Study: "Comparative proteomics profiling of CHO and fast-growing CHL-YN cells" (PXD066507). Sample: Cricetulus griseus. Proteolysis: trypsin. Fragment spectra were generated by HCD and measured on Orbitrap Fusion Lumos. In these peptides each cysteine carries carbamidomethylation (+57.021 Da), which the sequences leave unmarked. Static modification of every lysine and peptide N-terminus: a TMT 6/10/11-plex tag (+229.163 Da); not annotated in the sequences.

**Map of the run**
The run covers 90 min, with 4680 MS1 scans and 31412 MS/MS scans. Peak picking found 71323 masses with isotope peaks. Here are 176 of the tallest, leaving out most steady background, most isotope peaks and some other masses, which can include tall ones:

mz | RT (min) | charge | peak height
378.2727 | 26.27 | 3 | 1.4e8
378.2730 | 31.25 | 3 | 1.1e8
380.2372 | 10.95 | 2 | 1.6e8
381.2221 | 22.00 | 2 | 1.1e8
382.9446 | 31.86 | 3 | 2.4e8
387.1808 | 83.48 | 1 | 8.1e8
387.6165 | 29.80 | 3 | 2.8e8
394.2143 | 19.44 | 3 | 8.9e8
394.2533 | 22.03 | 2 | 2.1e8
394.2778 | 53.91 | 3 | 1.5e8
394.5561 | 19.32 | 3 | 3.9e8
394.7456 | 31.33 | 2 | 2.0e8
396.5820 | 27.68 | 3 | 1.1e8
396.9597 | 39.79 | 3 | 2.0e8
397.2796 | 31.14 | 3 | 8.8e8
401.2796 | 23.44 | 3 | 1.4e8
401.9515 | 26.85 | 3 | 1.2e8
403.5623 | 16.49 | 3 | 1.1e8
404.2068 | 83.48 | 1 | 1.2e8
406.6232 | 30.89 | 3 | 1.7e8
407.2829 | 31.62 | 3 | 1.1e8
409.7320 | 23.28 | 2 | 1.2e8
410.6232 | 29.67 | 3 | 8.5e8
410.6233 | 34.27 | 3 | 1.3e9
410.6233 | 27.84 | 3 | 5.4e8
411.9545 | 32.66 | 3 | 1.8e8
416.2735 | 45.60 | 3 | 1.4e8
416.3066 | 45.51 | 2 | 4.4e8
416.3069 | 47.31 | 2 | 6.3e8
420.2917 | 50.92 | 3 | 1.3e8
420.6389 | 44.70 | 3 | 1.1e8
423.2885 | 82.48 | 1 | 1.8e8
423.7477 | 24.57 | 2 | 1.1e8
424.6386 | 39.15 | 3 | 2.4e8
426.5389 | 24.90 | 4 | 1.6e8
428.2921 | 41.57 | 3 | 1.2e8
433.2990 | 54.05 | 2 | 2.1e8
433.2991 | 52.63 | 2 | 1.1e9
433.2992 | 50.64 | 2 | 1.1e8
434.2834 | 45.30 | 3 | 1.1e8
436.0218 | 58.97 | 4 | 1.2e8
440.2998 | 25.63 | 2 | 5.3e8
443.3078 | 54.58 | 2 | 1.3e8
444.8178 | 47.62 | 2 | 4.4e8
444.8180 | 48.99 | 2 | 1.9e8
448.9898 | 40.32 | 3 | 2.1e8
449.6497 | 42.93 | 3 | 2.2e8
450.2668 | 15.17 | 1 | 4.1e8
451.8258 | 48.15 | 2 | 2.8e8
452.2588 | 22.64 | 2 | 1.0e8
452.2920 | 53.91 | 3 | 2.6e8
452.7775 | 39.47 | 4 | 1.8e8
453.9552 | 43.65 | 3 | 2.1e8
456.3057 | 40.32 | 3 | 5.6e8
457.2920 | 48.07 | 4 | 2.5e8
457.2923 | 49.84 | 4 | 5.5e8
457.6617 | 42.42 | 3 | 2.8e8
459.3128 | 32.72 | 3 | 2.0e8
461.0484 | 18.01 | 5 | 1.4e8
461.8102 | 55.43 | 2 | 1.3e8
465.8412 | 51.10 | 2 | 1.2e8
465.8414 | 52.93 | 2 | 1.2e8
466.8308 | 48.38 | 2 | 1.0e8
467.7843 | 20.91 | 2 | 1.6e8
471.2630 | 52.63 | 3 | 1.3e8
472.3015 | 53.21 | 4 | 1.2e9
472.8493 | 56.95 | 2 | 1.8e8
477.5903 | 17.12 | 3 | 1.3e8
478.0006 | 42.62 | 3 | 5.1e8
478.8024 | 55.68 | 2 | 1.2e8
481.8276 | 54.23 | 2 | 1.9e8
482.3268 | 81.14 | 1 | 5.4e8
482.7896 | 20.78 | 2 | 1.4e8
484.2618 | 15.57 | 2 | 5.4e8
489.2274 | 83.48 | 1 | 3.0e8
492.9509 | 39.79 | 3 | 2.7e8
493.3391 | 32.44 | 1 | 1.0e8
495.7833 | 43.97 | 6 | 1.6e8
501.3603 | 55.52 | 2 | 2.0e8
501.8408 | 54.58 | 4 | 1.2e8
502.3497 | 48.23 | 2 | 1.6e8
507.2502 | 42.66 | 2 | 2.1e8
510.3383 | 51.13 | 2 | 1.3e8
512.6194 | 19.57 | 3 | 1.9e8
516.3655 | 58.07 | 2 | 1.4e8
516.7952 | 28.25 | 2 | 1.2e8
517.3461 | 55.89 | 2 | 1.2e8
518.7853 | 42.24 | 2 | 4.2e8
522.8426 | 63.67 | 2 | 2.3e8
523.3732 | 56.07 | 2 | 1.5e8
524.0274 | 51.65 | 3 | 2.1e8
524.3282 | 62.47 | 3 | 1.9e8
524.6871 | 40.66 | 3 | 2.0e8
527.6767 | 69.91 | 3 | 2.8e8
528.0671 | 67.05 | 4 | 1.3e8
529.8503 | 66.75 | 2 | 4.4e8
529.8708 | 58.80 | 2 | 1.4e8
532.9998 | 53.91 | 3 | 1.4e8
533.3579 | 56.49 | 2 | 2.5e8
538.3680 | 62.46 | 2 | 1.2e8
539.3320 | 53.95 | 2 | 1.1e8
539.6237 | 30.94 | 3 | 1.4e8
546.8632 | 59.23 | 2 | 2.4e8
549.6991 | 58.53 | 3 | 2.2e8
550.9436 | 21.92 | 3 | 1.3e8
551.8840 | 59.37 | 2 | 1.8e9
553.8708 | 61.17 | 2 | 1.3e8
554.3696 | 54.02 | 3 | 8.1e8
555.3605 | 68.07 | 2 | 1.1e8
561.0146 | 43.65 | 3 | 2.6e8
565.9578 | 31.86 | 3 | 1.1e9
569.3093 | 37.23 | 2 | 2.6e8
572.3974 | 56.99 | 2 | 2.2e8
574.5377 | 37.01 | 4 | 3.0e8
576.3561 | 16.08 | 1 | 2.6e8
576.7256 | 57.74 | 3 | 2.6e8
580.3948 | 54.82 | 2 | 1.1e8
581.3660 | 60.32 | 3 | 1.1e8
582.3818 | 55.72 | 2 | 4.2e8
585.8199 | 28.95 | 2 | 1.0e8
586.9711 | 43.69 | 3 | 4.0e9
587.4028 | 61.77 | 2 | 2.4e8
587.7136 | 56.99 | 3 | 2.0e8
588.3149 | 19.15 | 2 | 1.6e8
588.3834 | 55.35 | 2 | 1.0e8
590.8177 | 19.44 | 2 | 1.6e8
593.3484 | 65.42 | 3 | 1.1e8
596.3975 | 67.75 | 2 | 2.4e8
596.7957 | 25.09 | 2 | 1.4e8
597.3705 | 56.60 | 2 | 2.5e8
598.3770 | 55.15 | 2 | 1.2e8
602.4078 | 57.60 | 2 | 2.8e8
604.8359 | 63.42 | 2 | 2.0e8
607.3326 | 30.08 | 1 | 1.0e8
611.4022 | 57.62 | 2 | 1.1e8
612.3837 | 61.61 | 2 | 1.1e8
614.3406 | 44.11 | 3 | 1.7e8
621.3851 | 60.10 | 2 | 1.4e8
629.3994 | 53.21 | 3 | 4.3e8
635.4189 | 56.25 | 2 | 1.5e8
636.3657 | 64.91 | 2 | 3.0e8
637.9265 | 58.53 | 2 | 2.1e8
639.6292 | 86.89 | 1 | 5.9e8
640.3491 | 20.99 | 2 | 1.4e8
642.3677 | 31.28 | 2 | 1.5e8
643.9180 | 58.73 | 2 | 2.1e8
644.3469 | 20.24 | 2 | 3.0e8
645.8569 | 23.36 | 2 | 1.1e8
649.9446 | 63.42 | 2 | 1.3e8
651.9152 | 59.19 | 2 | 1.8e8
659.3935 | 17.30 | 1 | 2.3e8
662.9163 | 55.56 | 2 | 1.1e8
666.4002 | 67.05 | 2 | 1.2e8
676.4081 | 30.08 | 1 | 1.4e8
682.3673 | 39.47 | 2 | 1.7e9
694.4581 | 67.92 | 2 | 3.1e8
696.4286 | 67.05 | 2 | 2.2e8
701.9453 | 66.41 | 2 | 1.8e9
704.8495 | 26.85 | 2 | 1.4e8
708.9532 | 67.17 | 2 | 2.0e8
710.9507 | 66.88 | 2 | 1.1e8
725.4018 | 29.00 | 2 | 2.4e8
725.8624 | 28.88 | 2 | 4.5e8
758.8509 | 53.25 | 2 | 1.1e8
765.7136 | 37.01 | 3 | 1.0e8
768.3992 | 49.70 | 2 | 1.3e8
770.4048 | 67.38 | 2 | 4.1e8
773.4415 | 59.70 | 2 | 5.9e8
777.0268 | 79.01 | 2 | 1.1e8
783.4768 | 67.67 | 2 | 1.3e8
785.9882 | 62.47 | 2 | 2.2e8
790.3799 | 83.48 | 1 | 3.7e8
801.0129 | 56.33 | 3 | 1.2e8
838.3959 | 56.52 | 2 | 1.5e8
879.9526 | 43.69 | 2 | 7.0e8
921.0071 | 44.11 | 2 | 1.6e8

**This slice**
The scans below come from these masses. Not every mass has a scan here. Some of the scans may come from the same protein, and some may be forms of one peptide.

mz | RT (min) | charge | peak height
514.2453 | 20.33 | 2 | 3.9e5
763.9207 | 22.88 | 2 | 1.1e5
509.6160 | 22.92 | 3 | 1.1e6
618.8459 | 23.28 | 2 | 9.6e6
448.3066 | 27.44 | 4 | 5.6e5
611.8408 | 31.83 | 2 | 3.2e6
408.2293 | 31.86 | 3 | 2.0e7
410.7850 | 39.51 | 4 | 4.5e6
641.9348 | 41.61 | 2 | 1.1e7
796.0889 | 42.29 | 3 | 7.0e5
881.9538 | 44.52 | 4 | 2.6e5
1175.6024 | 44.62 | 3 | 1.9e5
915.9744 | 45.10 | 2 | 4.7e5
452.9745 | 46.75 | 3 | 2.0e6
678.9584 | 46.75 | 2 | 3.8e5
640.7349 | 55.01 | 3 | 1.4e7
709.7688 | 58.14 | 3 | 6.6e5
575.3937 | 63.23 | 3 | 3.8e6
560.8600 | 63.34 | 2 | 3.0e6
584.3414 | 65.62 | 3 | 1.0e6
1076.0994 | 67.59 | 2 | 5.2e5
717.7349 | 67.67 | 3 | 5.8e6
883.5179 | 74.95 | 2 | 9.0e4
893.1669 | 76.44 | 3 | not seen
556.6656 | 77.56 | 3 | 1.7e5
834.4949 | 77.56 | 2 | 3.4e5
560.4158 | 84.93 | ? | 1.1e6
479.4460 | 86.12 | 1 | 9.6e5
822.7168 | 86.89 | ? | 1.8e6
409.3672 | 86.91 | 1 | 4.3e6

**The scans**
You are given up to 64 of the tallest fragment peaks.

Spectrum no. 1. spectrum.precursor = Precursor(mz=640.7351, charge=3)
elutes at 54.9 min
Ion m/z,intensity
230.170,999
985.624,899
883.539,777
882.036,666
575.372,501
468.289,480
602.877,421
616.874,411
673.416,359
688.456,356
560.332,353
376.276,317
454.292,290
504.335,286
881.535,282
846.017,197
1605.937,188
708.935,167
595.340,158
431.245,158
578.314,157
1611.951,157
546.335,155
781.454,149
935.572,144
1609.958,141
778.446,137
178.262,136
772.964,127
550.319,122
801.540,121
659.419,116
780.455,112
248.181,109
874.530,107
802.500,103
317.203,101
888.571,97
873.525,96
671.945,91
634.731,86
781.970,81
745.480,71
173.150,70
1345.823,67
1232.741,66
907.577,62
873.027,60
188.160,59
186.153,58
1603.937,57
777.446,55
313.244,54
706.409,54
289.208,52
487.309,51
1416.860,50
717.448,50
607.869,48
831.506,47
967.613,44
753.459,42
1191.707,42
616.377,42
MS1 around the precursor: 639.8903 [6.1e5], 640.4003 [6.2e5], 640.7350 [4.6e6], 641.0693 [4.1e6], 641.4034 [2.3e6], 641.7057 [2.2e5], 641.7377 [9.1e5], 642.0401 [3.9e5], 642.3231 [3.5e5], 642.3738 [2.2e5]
Peptide call: SNFKPSLLAQK
Probability: 99%
Peaks accounted for: intact tag at 230.170 | a(1) at 289.208 | b(1) at 317.203 | y(1) at 376.276 | b(2) at 431.245 | b(4)²⁺ at 468.289 | y(2)-NH3 at 487.309 | y(2) at 504.335 | a(3) at 550.319 | b(6)²⁺ at 560.332 | y(3) at 575.372 | b(3) at 578.314 | b(7)-H2O²⁺ at 607.869 | b(7)²⁺ at 616.874 | precursor-H2O³⁺ at 634.731 | y(8)²⁺ at 671.945 | b(8)²⁺ at 673.416 | y(4) at 688.456 | b(9)²⁺ at 708.935 | y(9)²⁺ at 745.480 | b(10)²⁺ at 772.964 | y(5) at 801.540 | y(10)²⁺ at 802.500 | y(6) at 888.571 | a(4) at 907.577 | b(4) at 935.572 | y(7)-H2O at 967.613 | y(7) at 985.624 | b(7) at 1232.741 | b(8) at 1345.823 | b(9) at 1416.860

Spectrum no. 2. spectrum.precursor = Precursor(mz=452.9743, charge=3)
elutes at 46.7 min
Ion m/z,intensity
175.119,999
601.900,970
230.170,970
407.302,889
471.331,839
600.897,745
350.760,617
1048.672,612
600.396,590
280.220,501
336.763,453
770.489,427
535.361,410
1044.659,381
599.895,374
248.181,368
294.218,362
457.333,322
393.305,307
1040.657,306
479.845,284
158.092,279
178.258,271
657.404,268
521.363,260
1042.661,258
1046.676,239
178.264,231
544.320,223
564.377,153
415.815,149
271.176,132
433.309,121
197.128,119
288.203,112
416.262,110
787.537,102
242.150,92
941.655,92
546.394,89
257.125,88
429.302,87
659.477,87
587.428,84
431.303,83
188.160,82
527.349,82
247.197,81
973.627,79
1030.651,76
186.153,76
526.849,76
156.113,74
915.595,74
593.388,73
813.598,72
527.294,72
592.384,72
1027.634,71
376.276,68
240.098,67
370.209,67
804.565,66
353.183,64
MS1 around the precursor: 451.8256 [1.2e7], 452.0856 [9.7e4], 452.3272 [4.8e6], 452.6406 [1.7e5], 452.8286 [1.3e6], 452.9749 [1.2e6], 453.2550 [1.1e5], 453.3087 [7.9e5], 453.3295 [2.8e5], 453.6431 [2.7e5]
Peptide call: KLIQQLR
Probability: 98%
Peaks accounted for: y(1)-NH3 at 158.092 | y(1) at 175.119 | intact tag at 230.170 | y(2)-NH3 at 271.176 | y(2) at 288.203 | b(1)²⁺ at 294.218 | b(2)²⁺ at 350.760 | int. IQQ at 370.209 | b(3)²⁺ at 407.302 | y(3) at 416.262 | b(4)²⁺ at 471.331 | b(5)-NH3²⁺ at 526.849 | y(4)-NH3 at 527.294 | b(5)-NH3²⁺+i at 527.349 | b(5)²⁺ at 535.361 | y(4) at 544.320 | b(1) at 587.428 | y(5) at 657.404 | y(6) at 770.489 | b(3) at 813.598 | b(4) at 941.655

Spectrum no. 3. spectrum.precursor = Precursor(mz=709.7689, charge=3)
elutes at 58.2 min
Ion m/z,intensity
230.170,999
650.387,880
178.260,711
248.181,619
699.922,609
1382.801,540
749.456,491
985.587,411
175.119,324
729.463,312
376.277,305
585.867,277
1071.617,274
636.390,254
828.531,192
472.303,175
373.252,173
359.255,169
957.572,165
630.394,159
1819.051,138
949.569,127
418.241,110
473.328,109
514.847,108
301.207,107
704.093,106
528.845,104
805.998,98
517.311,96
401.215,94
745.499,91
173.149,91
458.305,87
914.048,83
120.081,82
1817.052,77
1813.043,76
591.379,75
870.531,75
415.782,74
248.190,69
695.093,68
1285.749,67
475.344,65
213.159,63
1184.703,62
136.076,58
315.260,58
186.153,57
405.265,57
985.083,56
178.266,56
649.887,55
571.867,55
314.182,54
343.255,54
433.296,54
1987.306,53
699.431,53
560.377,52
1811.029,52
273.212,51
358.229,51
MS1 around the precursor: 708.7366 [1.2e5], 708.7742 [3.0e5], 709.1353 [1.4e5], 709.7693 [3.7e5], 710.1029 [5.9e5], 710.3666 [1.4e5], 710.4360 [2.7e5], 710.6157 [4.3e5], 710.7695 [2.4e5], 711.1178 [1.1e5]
Peptide call: ASKPTLNEVVIVSGVR
Probability: 99%
Peaks accounted for: y(1) at 175.119 | int. VI at 213.159 | intact tag at 230.170 | a(1) at 273.212 | b(1) at 301.207 | y(3)-NH3 at 314.182 | b(3)²⁺ at 373.252 | y(4)-NH3 at 401.215 | y(4) at 418.241 | b(5)²⁺ at 472.303 | y(5) at 517.311 | b(6)²⁺ at 528.845 | b(7)²⁺ at 585.867 | y(6) at 630.394 | b(8)²⁺ at 650.387 | b(9)²⁺ at 699.922 | precursor-NH3³⁺ at 704.093 | y(7) at 729.463 | b(3) at 745.499 | b(10)²⁺ at 749.456 | b(11)²⁺ at 805.998 | y(8) at 828.531 | y(14)²⁺ at 870.531 | y(15)²⁺ at 914.048 | y(9) at 957.572 | y(10) at 1071.617 | y(11) at 1184.703 | y(12) at 1285.749 | y(13) at 1382.801

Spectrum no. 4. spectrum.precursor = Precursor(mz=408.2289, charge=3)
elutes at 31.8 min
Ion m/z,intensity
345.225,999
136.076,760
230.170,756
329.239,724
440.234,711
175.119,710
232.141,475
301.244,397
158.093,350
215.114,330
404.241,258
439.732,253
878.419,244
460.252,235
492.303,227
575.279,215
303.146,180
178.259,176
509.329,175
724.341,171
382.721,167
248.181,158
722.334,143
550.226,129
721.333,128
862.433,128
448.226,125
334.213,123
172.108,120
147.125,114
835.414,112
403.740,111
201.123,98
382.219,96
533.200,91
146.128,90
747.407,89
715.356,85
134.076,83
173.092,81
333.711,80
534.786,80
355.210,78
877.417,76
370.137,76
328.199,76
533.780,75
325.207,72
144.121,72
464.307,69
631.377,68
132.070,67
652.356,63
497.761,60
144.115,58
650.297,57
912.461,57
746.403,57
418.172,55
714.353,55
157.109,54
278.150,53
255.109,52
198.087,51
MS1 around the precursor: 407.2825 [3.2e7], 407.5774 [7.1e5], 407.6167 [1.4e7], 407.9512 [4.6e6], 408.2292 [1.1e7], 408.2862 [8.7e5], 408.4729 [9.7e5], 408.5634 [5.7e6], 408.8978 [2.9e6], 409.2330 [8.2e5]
Peptide call: VYRDDIGR
Probability: 99%
Peaks accounted for: Imm-Y at 136.076 | y(1)-H2O at 157.109 | y(1)-NH3 at 158.093 | y(1) at 175.119 | y(2)-NH3 at 215.114 | intact tag at 230.170 | y(2) at 232.141 | a(1) at 301.244 | y(3)-NH3 at 328.199 | b(1) at 329.239 | y(3) at 345.225 | b(4)²⁺ at 382.219 | b(5)²⁺ at 439.732 | y(4) at 460.252 | a(2) at 464.307 | b(2) at 492.303 | int. YRDD at 550.226 | y(5) at 575.279 | b(3)-NH3 at 631.377 | y(6)-NH3 at 714.353 | b(4)-NH3 at 746.403 | y(7)-NH3 at 877.417

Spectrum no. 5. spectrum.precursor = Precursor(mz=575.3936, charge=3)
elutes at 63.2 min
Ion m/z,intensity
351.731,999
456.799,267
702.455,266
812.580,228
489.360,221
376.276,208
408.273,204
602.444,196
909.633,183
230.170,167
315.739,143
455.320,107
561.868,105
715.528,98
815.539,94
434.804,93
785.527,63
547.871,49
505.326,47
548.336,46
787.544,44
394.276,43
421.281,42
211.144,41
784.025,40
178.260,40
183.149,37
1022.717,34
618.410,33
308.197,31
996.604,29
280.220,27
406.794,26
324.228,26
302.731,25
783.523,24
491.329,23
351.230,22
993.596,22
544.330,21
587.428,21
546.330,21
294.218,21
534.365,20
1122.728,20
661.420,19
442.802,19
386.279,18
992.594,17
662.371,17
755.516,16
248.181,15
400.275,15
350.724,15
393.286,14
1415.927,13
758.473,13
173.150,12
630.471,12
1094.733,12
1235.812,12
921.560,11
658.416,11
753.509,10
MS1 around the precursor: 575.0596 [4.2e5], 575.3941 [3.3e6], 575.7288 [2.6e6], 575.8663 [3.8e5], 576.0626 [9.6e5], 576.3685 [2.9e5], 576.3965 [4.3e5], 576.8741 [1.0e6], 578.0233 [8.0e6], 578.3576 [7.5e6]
Peptide call: KDLPPLLLK
Probability: 99%
Peaks accounted for: int. LP-CO at 183.149 | int. LP at 211.144 | intact tag at 230.170 | b(1)²⁺ at 294.218 | int. LPP at 308.197 | int. PLL at 324.228 | b(2)²⁺ at 351.731 | y(1) at 376.276 | y(5)²⁺ at 406.794 | b(3)²⁺ at 408.273 | int. LPPL at 421.281 | y(6)²⁺ at 455.320 | b(4)²⁺ at 456.799 | y(2) at 489.360 | b(5)²⁺ at 505.326 | int. PPLLL at 534.365 | b(6)²⁺ at 561.868 | b(1) at 587.428 | y(3) at 602.444 | b(7)²⁺ at 618.410 | b(2) at 702.455 | y(4) at 715.528 | a(3) at 787.544 | y(5) at 812.580 | b(3) at 815.539 | y(6) at 909.633 | y(7) at 1022.717 | a(6) at 1094.733 | b(6) at 1122.728 | b(7) at 1235.812

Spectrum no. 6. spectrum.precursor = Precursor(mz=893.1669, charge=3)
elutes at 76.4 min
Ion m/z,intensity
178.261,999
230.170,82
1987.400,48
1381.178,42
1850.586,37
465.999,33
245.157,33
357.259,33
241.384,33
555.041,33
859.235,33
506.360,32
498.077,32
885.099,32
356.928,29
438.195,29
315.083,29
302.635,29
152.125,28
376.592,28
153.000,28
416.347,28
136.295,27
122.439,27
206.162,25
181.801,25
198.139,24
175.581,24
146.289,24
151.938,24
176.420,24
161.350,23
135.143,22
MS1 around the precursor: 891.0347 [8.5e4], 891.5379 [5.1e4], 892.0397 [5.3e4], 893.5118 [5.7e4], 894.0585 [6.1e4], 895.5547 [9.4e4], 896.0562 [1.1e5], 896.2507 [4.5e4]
Peptide call: unidentified

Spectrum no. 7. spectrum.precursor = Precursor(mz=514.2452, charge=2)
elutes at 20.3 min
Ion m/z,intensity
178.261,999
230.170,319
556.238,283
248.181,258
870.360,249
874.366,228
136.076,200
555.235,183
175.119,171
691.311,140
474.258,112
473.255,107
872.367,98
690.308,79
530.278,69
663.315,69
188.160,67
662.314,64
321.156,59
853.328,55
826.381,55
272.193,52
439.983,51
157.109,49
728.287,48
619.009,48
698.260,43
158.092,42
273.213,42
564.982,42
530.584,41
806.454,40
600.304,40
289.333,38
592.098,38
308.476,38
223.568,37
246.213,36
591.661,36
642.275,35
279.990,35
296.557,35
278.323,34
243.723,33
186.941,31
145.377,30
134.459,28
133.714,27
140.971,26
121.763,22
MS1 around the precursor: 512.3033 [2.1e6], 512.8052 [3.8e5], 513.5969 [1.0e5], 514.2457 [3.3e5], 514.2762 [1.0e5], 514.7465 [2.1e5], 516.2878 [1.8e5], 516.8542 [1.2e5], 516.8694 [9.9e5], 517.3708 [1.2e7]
Peptide call: AGDGCYR
Probability: 90%
Peaks accounted for: Imm-Y at 136.076 | y(1)-H2O at 157.109 | y(1)-NH3 at 158.092 | y(1) at 175.119 | intact tag at 230.170 | a(1) at 273.213 | y(2)-NH3 at 321.156 | b(3) at 473.255 | b(4) at 530.278 | y(4) at 555.235 | a(5) at 662.314 | b(5) at 690.308

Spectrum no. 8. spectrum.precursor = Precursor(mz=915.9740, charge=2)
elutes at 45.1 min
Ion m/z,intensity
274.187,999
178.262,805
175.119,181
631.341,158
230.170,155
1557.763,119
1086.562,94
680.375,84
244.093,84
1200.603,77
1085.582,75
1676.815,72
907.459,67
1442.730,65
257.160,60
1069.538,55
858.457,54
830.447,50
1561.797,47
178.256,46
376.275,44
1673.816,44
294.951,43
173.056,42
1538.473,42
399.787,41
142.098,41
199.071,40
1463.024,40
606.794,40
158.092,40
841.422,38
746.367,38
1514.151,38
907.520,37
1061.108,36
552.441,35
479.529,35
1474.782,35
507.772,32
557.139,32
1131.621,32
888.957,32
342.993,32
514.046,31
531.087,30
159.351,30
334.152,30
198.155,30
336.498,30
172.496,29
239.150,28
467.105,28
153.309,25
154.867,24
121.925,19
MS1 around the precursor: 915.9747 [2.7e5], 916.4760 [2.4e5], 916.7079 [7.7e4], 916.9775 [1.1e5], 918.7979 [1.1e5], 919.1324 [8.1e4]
Peptide call: no confident match

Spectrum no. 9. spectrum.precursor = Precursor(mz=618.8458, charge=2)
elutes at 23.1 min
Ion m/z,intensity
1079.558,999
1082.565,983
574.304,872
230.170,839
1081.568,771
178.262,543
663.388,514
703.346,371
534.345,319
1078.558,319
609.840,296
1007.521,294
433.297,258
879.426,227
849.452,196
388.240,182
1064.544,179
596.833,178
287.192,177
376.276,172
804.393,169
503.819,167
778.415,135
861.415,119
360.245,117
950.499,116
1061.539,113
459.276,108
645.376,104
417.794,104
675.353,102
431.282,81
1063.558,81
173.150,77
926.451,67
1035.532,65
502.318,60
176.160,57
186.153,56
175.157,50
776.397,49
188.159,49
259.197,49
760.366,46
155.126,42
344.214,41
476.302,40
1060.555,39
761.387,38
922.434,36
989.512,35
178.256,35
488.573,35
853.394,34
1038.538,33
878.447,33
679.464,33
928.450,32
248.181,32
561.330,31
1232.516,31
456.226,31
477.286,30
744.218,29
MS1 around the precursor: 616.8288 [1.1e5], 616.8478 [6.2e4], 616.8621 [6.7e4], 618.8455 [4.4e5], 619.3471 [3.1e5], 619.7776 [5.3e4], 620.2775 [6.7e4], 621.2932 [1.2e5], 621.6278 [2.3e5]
Peptide call: GTADETGK
Probability: 99%
Peaks accounted for: intact tag at 230.170 | a(1) at 259.197 | b(1) at 287.192 | a(2) at 360.245 | y(1) at 376.276 | b(2) at 388.240 | a(3) at 431.282 | y(2) at 433.297 | b(3) at 459.276 | y(3) at 534.345 | b(4) at 574.304 | precursor-H2O²⁺ at 609.840 | y(4)-H2O at 645.376 | y(4) at 663.388 | a(5) at 675.353 | b(5) at 703.346 | y(5)-NH3 at 761.387 | a(6) at 776.397 | y(5) at 778.415 | b(6) at 804.393 | y(6) at 849.452 | b(7) at 861.415 | y(7) at 950.499

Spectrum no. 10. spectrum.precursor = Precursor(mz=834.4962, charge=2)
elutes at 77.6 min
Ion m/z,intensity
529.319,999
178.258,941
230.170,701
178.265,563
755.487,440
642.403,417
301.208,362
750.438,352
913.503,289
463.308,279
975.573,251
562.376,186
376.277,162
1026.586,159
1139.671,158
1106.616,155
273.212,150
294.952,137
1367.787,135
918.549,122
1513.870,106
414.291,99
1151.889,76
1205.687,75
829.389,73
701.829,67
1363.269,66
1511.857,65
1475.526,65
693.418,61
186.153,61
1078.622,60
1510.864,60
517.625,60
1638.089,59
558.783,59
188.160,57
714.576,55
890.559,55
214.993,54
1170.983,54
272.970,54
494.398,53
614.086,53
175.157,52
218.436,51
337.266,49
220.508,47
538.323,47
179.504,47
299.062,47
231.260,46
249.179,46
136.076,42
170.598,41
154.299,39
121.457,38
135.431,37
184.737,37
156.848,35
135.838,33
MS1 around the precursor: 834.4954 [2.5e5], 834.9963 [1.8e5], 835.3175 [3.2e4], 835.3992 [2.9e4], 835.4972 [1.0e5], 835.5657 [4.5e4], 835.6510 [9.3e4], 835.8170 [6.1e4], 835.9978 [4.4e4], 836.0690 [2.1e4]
Peptide call: ALDLLYGMVSK
Probability: 99%
Peaks accounted for: Imm-Y at 136.076 | intact tag at 230.170 | a(1) at 273.212 | b(1) at 301.208 | y(1) at 376.277 | b(2) at 414.291 | y(2) at 463.308 | b(3) at 529.319 | y(3) at 562.376 | b(4) at 642.403 | y(4) at 693.418 | y(5) at 750.438 | b(5) at 755.487 | a(6) at 890.559 | y(6) at 913.503 | b(6) at 918.549 | b(7) at 975.573 | y(7) at 1026.586 | a(8) at 1078.622 | b(8) at 1106.616 | y(8) at 1139.671 | b(9) at 1205.687 | y(10) at 1367.787

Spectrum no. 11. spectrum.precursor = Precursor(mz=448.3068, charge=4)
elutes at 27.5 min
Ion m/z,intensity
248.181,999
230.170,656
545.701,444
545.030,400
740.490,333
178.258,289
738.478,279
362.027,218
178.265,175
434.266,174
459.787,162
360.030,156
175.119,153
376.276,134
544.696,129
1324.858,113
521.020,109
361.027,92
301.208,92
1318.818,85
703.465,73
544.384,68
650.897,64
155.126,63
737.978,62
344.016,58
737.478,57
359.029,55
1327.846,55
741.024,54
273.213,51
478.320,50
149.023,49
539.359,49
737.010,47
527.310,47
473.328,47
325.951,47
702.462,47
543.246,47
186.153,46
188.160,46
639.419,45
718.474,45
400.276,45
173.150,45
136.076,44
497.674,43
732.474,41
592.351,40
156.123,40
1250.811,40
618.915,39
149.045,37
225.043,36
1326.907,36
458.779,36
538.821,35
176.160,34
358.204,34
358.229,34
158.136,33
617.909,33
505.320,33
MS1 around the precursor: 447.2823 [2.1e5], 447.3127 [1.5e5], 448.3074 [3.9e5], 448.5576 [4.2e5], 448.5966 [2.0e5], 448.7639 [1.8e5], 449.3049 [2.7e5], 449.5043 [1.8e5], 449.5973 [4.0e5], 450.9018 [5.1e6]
Peptide call: AVTKAQKK
Probability: 90%
Peaks accounted for: intact tag at 230.170 | a(1) at 273.213 | b(1) at 301.208 | y(1) at 376.276 | b(2) at 400.276 | a(3) at 473.328

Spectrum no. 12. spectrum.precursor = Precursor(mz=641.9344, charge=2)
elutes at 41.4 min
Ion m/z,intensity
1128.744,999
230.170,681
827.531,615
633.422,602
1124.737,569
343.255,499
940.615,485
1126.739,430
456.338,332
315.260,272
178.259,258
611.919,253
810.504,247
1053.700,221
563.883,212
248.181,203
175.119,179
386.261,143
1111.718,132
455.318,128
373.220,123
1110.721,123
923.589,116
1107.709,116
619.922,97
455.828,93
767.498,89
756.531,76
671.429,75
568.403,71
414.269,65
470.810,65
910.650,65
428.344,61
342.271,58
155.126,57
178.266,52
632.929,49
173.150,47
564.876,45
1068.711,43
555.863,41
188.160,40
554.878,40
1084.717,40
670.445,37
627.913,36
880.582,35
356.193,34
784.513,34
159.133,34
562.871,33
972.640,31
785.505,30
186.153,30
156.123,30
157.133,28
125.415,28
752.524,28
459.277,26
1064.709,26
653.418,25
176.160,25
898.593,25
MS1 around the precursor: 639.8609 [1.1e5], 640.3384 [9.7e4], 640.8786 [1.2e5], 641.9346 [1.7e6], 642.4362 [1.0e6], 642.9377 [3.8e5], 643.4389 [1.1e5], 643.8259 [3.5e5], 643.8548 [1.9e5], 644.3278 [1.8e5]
Peptide call: ILPKPTR
Probability: 55%
Peaks accounted for: y(1) at 175.119 | intact tag at 230.170 | a(1) at 315.260 | b(1) at 343.255 | y(3)-NH3 at 356.193 | y(3) at 373.220 | y(5)²⁺ at 414.269 | a(2) at 428.344 | int. PK at 455.318 | b(4)²⁺ at 455.828 | b(2) at 456.338 | y(6)²⁺ at 470.810 | b(6)²⁺ at 554.878 | int. LPK at 568.403 | precursor-H2O²⁺ at 632.929 | precursor-NH3²⁺ at 633.422 | int. PKPT at 653.418 | y(5)-NH3 at 810.504 | y(5) at 827.531 | b(4) at 910.650 | y(6)-NH3 at 923.589 | y(6) at 940.615

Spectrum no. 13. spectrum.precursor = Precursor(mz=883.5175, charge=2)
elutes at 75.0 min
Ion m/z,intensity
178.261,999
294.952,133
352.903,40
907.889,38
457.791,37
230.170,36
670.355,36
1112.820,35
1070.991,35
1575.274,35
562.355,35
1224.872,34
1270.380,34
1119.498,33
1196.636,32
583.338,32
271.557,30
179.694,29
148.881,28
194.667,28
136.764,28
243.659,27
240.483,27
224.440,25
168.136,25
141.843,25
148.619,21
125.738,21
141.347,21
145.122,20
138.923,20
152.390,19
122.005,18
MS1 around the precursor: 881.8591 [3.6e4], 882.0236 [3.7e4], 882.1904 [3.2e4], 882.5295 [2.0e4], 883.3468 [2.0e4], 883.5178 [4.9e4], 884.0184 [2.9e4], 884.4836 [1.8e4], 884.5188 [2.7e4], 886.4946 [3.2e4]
Peptide call: unidentified

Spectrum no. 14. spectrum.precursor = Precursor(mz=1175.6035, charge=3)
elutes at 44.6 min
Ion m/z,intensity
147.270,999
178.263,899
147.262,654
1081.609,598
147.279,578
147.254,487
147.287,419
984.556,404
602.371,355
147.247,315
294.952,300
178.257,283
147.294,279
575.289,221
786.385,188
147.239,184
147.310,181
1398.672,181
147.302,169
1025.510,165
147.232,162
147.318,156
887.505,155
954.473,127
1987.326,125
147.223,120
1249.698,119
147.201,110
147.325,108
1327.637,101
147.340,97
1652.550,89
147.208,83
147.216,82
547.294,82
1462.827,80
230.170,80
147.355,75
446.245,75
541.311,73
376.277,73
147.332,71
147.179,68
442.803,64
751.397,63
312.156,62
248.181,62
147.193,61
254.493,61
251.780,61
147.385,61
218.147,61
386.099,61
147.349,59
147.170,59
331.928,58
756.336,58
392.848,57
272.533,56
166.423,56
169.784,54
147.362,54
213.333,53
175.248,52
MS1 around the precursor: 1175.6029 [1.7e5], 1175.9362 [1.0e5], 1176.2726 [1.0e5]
Peptide call: ESEPNPAASNTAPVDTTGVHAPAPPPSTPEK
Probability: 90%
Peaks accounted for: intact tag at 230.170 | int. PVD at 312.156 | y(1) at 376.277 | b(2) at 446.245 | y(8)²⁺ at 541.311 | a(3) at 547.294 | b(3) at 575.289 | y(3) at 602.371 | b(5) at 786.385 | y(6) at 887.505 | b(7) at 954.473 | y(7) at 984.556 | b(8) at 1025.510 | y(8) at 1081.609 | y(10) at 1249.698 | b(11) at 1327.637 | b(12) at 1398.672

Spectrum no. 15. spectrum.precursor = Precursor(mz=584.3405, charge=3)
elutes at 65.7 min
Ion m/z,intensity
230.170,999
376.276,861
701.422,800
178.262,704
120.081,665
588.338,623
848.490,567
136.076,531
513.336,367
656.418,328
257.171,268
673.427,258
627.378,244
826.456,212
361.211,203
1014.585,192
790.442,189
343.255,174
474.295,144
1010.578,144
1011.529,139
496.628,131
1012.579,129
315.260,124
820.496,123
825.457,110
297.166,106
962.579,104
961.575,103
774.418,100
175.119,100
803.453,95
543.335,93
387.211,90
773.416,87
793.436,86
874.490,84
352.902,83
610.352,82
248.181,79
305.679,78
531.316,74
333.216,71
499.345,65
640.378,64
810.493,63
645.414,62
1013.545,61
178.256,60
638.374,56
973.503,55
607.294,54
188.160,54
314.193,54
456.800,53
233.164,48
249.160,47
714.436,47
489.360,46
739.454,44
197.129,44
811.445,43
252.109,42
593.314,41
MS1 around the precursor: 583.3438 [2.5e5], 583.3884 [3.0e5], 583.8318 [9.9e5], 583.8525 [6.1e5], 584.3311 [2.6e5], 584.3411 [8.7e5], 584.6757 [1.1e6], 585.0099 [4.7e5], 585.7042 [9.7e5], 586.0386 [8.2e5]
Peptide call: MIGGLFIYNHK
Probability: 99%
Peaks accounted for: Imm-F at 120.081 | Imm-Y at 136.076 | intact tag at 230.170 | int. NH at 252.109 | y(2)²⁺ at 257.171 | y(3)-NH3²⁺ at 305.679 | y(3)²⁺ at 314.193 | a(1) at 333.216 | b(1) at 361.211 | y(1) at 376.276 | y(4)-NH3²⁺ at 387.211 | b(2) at 474.295 | y(2) at 513.336 | b(3) at 531.316 | b(4) at 588.338 | y(3)-NH3 at 610.352 | y(3) at 627.378 | a(5) at 673.427 | b(5) at 701.422 | y(4)-NH3 at 773.416 | y(4) at 790.442 | a(6) at 820.496 | b(6) at 848.490 | b(7) at 961.575 | b(7)+i at 962.579

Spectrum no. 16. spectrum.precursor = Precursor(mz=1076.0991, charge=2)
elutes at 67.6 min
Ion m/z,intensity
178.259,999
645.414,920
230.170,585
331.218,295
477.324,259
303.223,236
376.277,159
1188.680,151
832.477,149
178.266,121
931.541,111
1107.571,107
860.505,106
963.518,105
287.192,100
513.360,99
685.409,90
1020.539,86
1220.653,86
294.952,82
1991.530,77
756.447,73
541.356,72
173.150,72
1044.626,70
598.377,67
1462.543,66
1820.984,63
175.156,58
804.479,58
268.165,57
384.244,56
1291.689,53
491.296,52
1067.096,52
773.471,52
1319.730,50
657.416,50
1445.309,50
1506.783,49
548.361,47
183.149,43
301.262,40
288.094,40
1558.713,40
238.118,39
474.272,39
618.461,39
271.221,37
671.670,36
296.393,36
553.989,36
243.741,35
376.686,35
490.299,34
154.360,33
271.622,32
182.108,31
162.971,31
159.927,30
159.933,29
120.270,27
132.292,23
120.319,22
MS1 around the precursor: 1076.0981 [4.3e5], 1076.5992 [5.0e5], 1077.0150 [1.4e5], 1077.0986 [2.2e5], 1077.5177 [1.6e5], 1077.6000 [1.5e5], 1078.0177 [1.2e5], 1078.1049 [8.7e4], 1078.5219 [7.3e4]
Peptide call: TPIGSFMGSLASQPATK
Probability: 99%
Peaks accounted for: intact tag at 230.170 | int. PIG at 268.165 | a(1) at 303.223 | b(1) at 331.218 | y(1) at 376.277 | y(2) at 477.324 | a(3) at 513.360 | b(3) at 541.356 | y(3) at 548.361 | b(4) at 598.377 | y(4) at 645.414 | a(5) at 657.416 | b(5) at 685.409 | y(5)-NH3 at 756.447 | y(5) at 773.471 | a(6) at 804.479 | b(6) at 832.477 | y(6) at 860.505 | y(7) at 931.541 | b(7) at 963.518 | b(8) at 1020.539 | y(8) at 1044.626 | precursor-H2O²⁺ at 1067.096 | b(9) at 1107.571 | y(10) at 1188.680 | b(10) at 1220.653 | b(11) at 1291.689 | y(11) at 1319.730 | b(13) at 1506.783 | y(16) at 1820.984

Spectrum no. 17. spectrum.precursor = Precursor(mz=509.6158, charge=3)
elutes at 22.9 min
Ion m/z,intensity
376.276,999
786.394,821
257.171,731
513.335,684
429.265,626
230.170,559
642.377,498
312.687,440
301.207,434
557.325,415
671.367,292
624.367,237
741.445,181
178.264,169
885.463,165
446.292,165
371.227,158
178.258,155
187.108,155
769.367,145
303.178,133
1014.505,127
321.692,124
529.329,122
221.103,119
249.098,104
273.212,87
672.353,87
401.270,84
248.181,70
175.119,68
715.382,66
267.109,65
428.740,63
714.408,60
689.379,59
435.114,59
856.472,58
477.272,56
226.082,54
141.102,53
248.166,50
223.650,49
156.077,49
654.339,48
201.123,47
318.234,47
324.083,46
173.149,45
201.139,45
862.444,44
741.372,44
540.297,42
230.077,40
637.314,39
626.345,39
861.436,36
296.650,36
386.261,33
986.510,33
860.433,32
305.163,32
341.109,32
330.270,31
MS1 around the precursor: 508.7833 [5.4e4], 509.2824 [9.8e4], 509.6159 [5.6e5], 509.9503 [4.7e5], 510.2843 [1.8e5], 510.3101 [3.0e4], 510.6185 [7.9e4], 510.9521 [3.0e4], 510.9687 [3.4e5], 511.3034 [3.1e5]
Peptide call: AQQNN[+0.9840]VEHK
Probability: 99%
Peaks accounted for: int. NN[+0.9840] at 230.077 | intact tag at 230.170 | int. EH-H2O at 249.098 | y(2)²⁺ at 257.171 | int. EH at 267.109 | a(1) at 273.212 | b(1) at 301.207 | y(3)-H2O²⁺ at 312.687 | y(3)²⁺ at 321.692 | y(4)²⁺ at 371.227 | y(1) at 376.276 | a(2) at 401.270 | y(5)²⁺ at 428.740 | b(2) at 429.265 | y(2) at 513.335 | a(3) at 529.329 | b(3)-NH3 at 540.297 | b(3) at 557.325 | y(3)-H2O at 624.367 | y(3) at 642.377 | b(4)-NH3 at 654.339 | b(4) at 671.367 | y(4) at 741.445 | b(5)-NH3 at 769.367 | b(5) at 786.394 | y(5) at 856.472 | b(6) at 885.463 | a(7) at 986.510 | b(7) at 1014.505

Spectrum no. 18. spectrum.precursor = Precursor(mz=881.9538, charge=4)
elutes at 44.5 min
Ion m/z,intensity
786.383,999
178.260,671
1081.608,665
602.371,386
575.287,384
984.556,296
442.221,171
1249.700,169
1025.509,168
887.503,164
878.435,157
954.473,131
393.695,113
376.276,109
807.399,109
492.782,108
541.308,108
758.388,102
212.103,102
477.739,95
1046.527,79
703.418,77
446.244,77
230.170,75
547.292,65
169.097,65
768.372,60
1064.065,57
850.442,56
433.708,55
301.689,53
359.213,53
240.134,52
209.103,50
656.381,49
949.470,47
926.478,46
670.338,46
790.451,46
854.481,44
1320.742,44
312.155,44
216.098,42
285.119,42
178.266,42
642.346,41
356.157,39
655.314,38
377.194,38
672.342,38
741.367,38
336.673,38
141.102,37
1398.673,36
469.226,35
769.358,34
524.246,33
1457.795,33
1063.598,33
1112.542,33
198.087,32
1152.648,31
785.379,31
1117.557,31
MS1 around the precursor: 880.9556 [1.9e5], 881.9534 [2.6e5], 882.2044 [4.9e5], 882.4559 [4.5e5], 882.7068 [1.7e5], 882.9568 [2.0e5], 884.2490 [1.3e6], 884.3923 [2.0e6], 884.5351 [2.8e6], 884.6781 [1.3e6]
The same neutral mass as scan 14, at another charge and at about the same time. Recurring here: scan 14's b(12), y(1), y(3), y(6), y(7), y(8), y(8)²⁺ and y(10).
Peptide call: ESEPNPAASNTAPVDTTGVHAPAPPPSTPEK
Probability: 99%
Peaks accounted for: int. PA-CO at 141.102 | int. PA at 169.097 | int. NT-H2O at 198.087 | int. HA at 209.103 | int. PN at 212.103 | int. NT at 216.098 | intact tag at 230.170 | int. PAA at 240.134 | y(3)²⁺ at 301.689 | int. PVD at 312.155 | b(1) at 359.213 | y(1) at 376.276 | int. HAPA at 377.194 | b(2) at 446.244 | y(7)²⁺ at 492.782 | y(8)²⁺ at 541.308 | a(3) at 547.292 | b(3) at 575.287 | y(3) at 602.371 | b(4) at 672.342 | y(4) at 703.418 | a(5) at 758.388 | b(5)-H2O at 768.372 | b(5)-NH3 at 769.358 | b(5) at 786.383 | y(5) at 790.451 | y(6) at 887.503 | a(7) at 926.478 | b(7) at 954.473 | y(7) at 984.556 | b(8) at 1025.509 | y(8)-H2O at 1063.598 | y(19)²⁺ at 1064.065 | y(8) at 1081.608 | b(9) at 1112.542 | y(9) at 1152.648 | y(10) at 1249.700 | y(11) at 1320.742 | b(12) at 1398.673 | y(12) at 1457.795

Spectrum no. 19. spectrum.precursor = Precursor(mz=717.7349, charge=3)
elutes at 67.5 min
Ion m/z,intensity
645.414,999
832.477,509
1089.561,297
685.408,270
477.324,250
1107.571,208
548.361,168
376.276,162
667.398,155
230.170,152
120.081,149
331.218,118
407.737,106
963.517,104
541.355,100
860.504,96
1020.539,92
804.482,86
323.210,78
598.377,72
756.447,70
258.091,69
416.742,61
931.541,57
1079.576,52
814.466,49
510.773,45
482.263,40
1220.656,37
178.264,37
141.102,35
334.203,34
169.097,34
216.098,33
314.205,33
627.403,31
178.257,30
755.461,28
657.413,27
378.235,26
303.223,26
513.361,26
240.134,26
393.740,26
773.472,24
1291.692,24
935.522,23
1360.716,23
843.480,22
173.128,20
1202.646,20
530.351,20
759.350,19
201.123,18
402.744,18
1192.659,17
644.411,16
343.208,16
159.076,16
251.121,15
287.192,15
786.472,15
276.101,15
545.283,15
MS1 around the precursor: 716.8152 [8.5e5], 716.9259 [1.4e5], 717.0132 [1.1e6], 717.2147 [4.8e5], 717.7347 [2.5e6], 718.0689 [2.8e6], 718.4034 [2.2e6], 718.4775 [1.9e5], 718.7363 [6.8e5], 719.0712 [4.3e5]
Same neutral mass as scan 16, at another charge and at about the same time. The peaks in common include that scan's b(11), y(1), y(2), y(3), y(4), y(5), y(6) and y(7).
Peptide call: TPIGSFMGSLASQPATK
Probability: 99%
Peaks accounted for: Imm-F at 120.081 | int. PA-CO at 141.102 | int. AS at 159.076 | int. PA at 169.097 | int. SL-CO at 173.128 | int. SL at 201.123 | int. SQ at 216.098 | intact tag at 230.170 | int. MGS-H2O at 258.091 | int. MGS at 276.101 | a(1) at 303.223 | y(4)-H2O²⁺ at 314.205 | y(4)²⁺ at 323.210 | b(1) at 331.218 | y(1) at 376.276 | y(5)-H2O²⁺ at 378.235 | y(2) at 477.324 | a(3) at 513.361 | y(3)-H2O at 530.351 | b(3) at 541.355 | y(3) at 548.361 | b(4) at 598.377 | y(4)-H2O at 627.403 | y(4) at 645.414 | a(5) at 657.413 | b(5)-H2O at 667.398 | b(5) at 685.408 | y(5)-H2O at 755.461 | y(5)-NH3 at 756.447 | y(5) at 773.472 | a(6) at 804.482 | b(6)-H2O at 814.466 | b(6) at 832.477 | y(6)-NH3 at 843.480 | y(6) at 860.504 | y(7) at 931.541 | a(7) at 935.522 | b(7) at 963.517 | b(8) at 1020.539 | a(9) at 1079.576 | b(9)-H2O at 1089.561 | b(9) at 1107.571 | a(10) at 1192.659 | b(10)-H2O at 1202.646 | b(10) at 1220.656 | b(11) at 1291.692 | b(12)-H2O at 1360.716

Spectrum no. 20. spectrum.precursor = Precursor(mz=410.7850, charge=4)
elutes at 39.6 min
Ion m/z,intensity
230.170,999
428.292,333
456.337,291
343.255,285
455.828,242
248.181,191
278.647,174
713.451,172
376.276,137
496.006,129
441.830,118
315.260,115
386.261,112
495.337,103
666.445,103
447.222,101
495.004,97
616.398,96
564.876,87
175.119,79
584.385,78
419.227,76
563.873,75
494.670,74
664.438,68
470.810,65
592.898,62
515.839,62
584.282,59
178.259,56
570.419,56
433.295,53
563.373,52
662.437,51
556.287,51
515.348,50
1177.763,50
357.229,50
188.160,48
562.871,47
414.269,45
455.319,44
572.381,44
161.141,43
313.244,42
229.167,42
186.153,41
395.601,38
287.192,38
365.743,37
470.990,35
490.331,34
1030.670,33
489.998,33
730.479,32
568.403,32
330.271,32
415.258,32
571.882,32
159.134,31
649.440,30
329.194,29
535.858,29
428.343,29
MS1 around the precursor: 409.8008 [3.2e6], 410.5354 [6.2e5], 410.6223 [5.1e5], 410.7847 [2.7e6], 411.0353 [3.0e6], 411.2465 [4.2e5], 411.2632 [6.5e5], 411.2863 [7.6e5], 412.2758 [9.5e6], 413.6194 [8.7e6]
Peptide call: ILPKPTRK
Probability: 90%
Peaks accounted for: intact tag at 230.170 | a(1) at 315.260 | b(1) at 343.255 | y(4)-NH3²⁺ at 357.229 | y(4)²⁺ at 365.743 | y(1) at 376.276 | y(6)³⁺ at 395.601 | a(2) at 428.343 | y(7)³⁺ at 433.295 | b(4)²⁺ at 455.828 | b(2) at 456.337 | y(2)-NH3 at 515.348 | y(5)-NH3²⁺ at 535.858 | int. LPK at 568.403 | y(6)-NH3²⁺ at 584.385 | y(6)²⁺ at 592.898 | y(3)-NH3 at 616.398 | y(7)²⁺ at 649.440 | y(4)-NH3 at 713.451 | y(4) at 730.479

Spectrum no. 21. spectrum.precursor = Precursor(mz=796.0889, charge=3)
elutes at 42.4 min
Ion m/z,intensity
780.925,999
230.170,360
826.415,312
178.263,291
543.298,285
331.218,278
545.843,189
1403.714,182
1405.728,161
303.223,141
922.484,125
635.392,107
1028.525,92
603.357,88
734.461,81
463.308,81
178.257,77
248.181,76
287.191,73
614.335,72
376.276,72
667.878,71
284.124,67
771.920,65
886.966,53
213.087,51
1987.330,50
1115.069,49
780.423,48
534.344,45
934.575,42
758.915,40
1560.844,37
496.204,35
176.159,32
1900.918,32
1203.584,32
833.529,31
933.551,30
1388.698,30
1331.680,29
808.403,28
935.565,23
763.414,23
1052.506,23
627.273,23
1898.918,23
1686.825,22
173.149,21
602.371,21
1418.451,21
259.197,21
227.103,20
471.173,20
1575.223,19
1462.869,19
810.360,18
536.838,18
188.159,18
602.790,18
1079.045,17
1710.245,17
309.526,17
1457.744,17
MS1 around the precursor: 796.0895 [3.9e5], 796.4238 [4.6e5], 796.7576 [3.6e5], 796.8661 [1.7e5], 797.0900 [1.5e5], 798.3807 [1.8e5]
Peptide call: TPDAPDPEEDRTVVTASK
Probability: 99%
Peaks accounted for: int. PD at 213.087 | int. PE at 227.103 | intact tag at 230.170 | int. PDA at 284.124 | a(1) at 303.223 | b(1) at 331.218 | y(1) at 376.276 | y(2) at 463.308 | int. DPEE at 471.173 | int. PDAPD at 496.204 | y(3) at 534.344 | y(8)-H2O²⁺ at 536.838 | b(3) at 543.298 | y(8)²⁺ at 545.843 | y(9)²⁺ at 603.357 | b(4) at 614.335 | int. PEEDR at 627.273 | y(4) at 635.392 | y(10)²⁺ at 667.878 | y(5) at 734.461 | y(12)-H2O²⁺ at 771.920 | y(12)²⁺ at 780.925 | b(6)-H2O at 808.403 | b(6) at 826.415 | y(6) at 833.529 | y(14)²⁺ at 886.966 | y(15)²⁺ at 922.484 | y(7) at 934.575 | y(17)²⁺ at 1028.525 | b(8) at 1052.506 | y(12) at 1560.844

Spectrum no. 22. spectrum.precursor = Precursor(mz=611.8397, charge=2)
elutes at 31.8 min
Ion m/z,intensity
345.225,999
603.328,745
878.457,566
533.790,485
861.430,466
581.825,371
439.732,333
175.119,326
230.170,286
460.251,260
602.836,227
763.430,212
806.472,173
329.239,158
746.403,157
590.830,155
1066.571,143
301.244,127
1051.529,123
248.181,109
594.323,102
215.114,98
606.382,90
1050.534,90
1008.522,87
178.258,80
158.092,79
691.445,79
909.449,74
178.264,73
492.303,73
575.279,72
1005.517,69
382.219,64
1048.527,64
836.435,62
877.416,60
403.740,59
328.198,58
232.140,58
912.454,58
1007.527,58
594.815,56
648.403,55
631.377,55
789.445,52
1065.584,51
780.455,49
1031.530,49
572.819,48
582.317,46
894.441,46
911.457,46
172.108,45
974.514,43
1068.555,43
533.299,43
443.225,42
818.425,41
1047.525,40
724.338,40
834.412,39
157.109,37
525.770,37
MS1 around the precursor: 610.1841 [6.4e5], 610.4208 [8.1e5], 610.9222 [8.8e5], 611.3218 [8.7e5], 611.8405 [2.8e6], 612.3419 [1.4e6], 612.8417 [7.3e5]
The same neutral mass as scan 4, at another charge and at about the same time. Shared peaks include scan 4's b(2), b(4)²⁺, b(5)²⁺, y(1), y(2), y(3), y(4) and y(5).
Peptide call: VYRDDIGR
Probability: 99%
Peaks accounted for: y(1)-H2O at 157.109 | y(1)-NH3 at 158.092 | y(1) at 175.119 | y(2)-NH3 at 215.114 | intact tag at 230.170 | y(2) at 232.140 | a(1) at 301.244 | y(3)-NH3 at 328.198 | b(1) at 329.239 | y(3) at 345.225 | b(4)²⁺ at 382.219 | b(5)²⁺ at 439.732 | y(4)-NH3 at 443.225 | y(4) at 460.251 | b(2) at 492.303 | y(5) at 575.279 | precursor-H2O²⁺ at 602.836 | precursor-NH3²⁺ at 603.328 | b(3)-NH3 at 631.377 | b(3) at 648.403 | b(4)-NH3 at 746.403 | b(4) at 763.430 | b(5)-NH3 at 861.430 | y(7)-NH3 at 877.416 | b(5) at 878.457 | y(7) at 894.441 | b(6)-NH3 at 974.514 | b(7)-NH3 at 1031.530

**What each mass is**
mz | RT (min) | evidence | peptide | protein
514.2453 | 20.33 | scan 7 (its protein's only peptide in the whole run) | AGDGCYR | St7 (rests on one peptide)
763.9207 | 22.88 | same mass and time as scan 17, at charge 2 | AQQNN[+0.9840]VEHK | Rps7
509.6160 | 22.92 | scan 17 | AQQNN[+0.9840]VEHK | Rps7
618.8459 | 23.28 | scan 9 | GTADETGK | Ap2m1
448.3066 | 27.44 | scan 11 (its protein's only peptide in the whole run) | AVTKAQKK | Histone H2B (G3HDT7) (rests on one peptide)
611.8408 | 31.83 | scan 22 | VYRDDIGR | Ap2m1
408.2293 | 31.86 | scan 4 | VYRDDIGR | Ap2m1
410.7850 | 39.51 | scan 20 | ILPKPTRK | Rps7
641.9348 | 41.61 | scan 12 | ILPKPTR (uncertain) | Rps7, if the peptide is right
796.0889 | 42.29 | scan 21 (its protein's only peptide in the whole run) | TPDAPDPEEDRTVVTASK | Arhgef26 (rests on one peptide)
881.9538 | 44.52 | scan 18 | ESEPNPAASNTAPVDTTGVHAPAPPPSTPEK | Hsf1
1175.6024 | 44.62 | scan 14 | ESEPNPAASNTAPVDTTGVHAPAPPPSTPEK | Hsf1
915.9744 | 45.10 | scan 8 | unlabelled | -
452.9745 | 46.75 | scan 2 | KLIQQLR | Nat10
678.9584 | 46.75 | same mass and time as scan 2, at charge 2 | KLIQQLR | Nat10
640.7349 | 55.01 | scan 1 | SNFKPSLLAQK | Ap2m1
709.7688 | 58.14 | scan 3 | ASKPTLNEVVIVSGVR | Acat1
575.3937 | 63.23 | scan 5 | KDLPPLLLK | Nat10
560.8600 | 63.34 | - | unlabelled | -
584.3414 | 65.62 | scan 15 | MIGGLFIYNHK | Ap2m1
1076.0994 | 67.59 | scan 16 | TPIGSFMGSLASQPATK | Acat1
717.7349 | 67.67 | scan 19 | TPIGSFMGSLASQPATK | Acat1
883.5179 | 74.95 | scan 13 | unlabelled | -
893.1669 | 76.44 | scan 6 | unlabelled | -
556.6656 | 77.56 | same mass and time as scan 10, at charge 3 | ALDLLYGMVSK | Ap3d1
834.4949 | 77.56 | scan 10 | ALDLLYGMVSK | Ap3d1
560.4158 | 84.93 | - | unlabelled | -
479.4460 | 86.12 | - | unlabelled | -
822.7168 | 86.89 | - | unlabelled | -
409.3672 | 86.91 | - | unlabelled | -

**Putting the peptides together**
- Scans 1, 4, 9, 15 and 22: 4 peptides of AP-2 complex subunit mu (Ap2m1, A0A8C2LUE8). These scans cover residues 1-11, 19-26, 228-235 and 309-319 of its 435 residues.
- Scans 2 and 5: 2 peptides of RNA cytidine acetyltransferase (Nat10, G3GYY4). These scans cover residues 426-432 and 689-697 of its 1025 residues.
- Scans 3, 16 and 19: 2 peptides of Acetyl-CoA acetyltransferase, mitochondrial (Acat1, G3I0C8). These scans cover residues 31-63 of its 424 residues.
- Scans 17 and 20: 2 peptides of 40S ribosomal protein S7 (Rps7, A0A3L7HDQ3). These scans cover residues 100-107 and 161-169 of its 194 residues. Scan 12 may belong here too.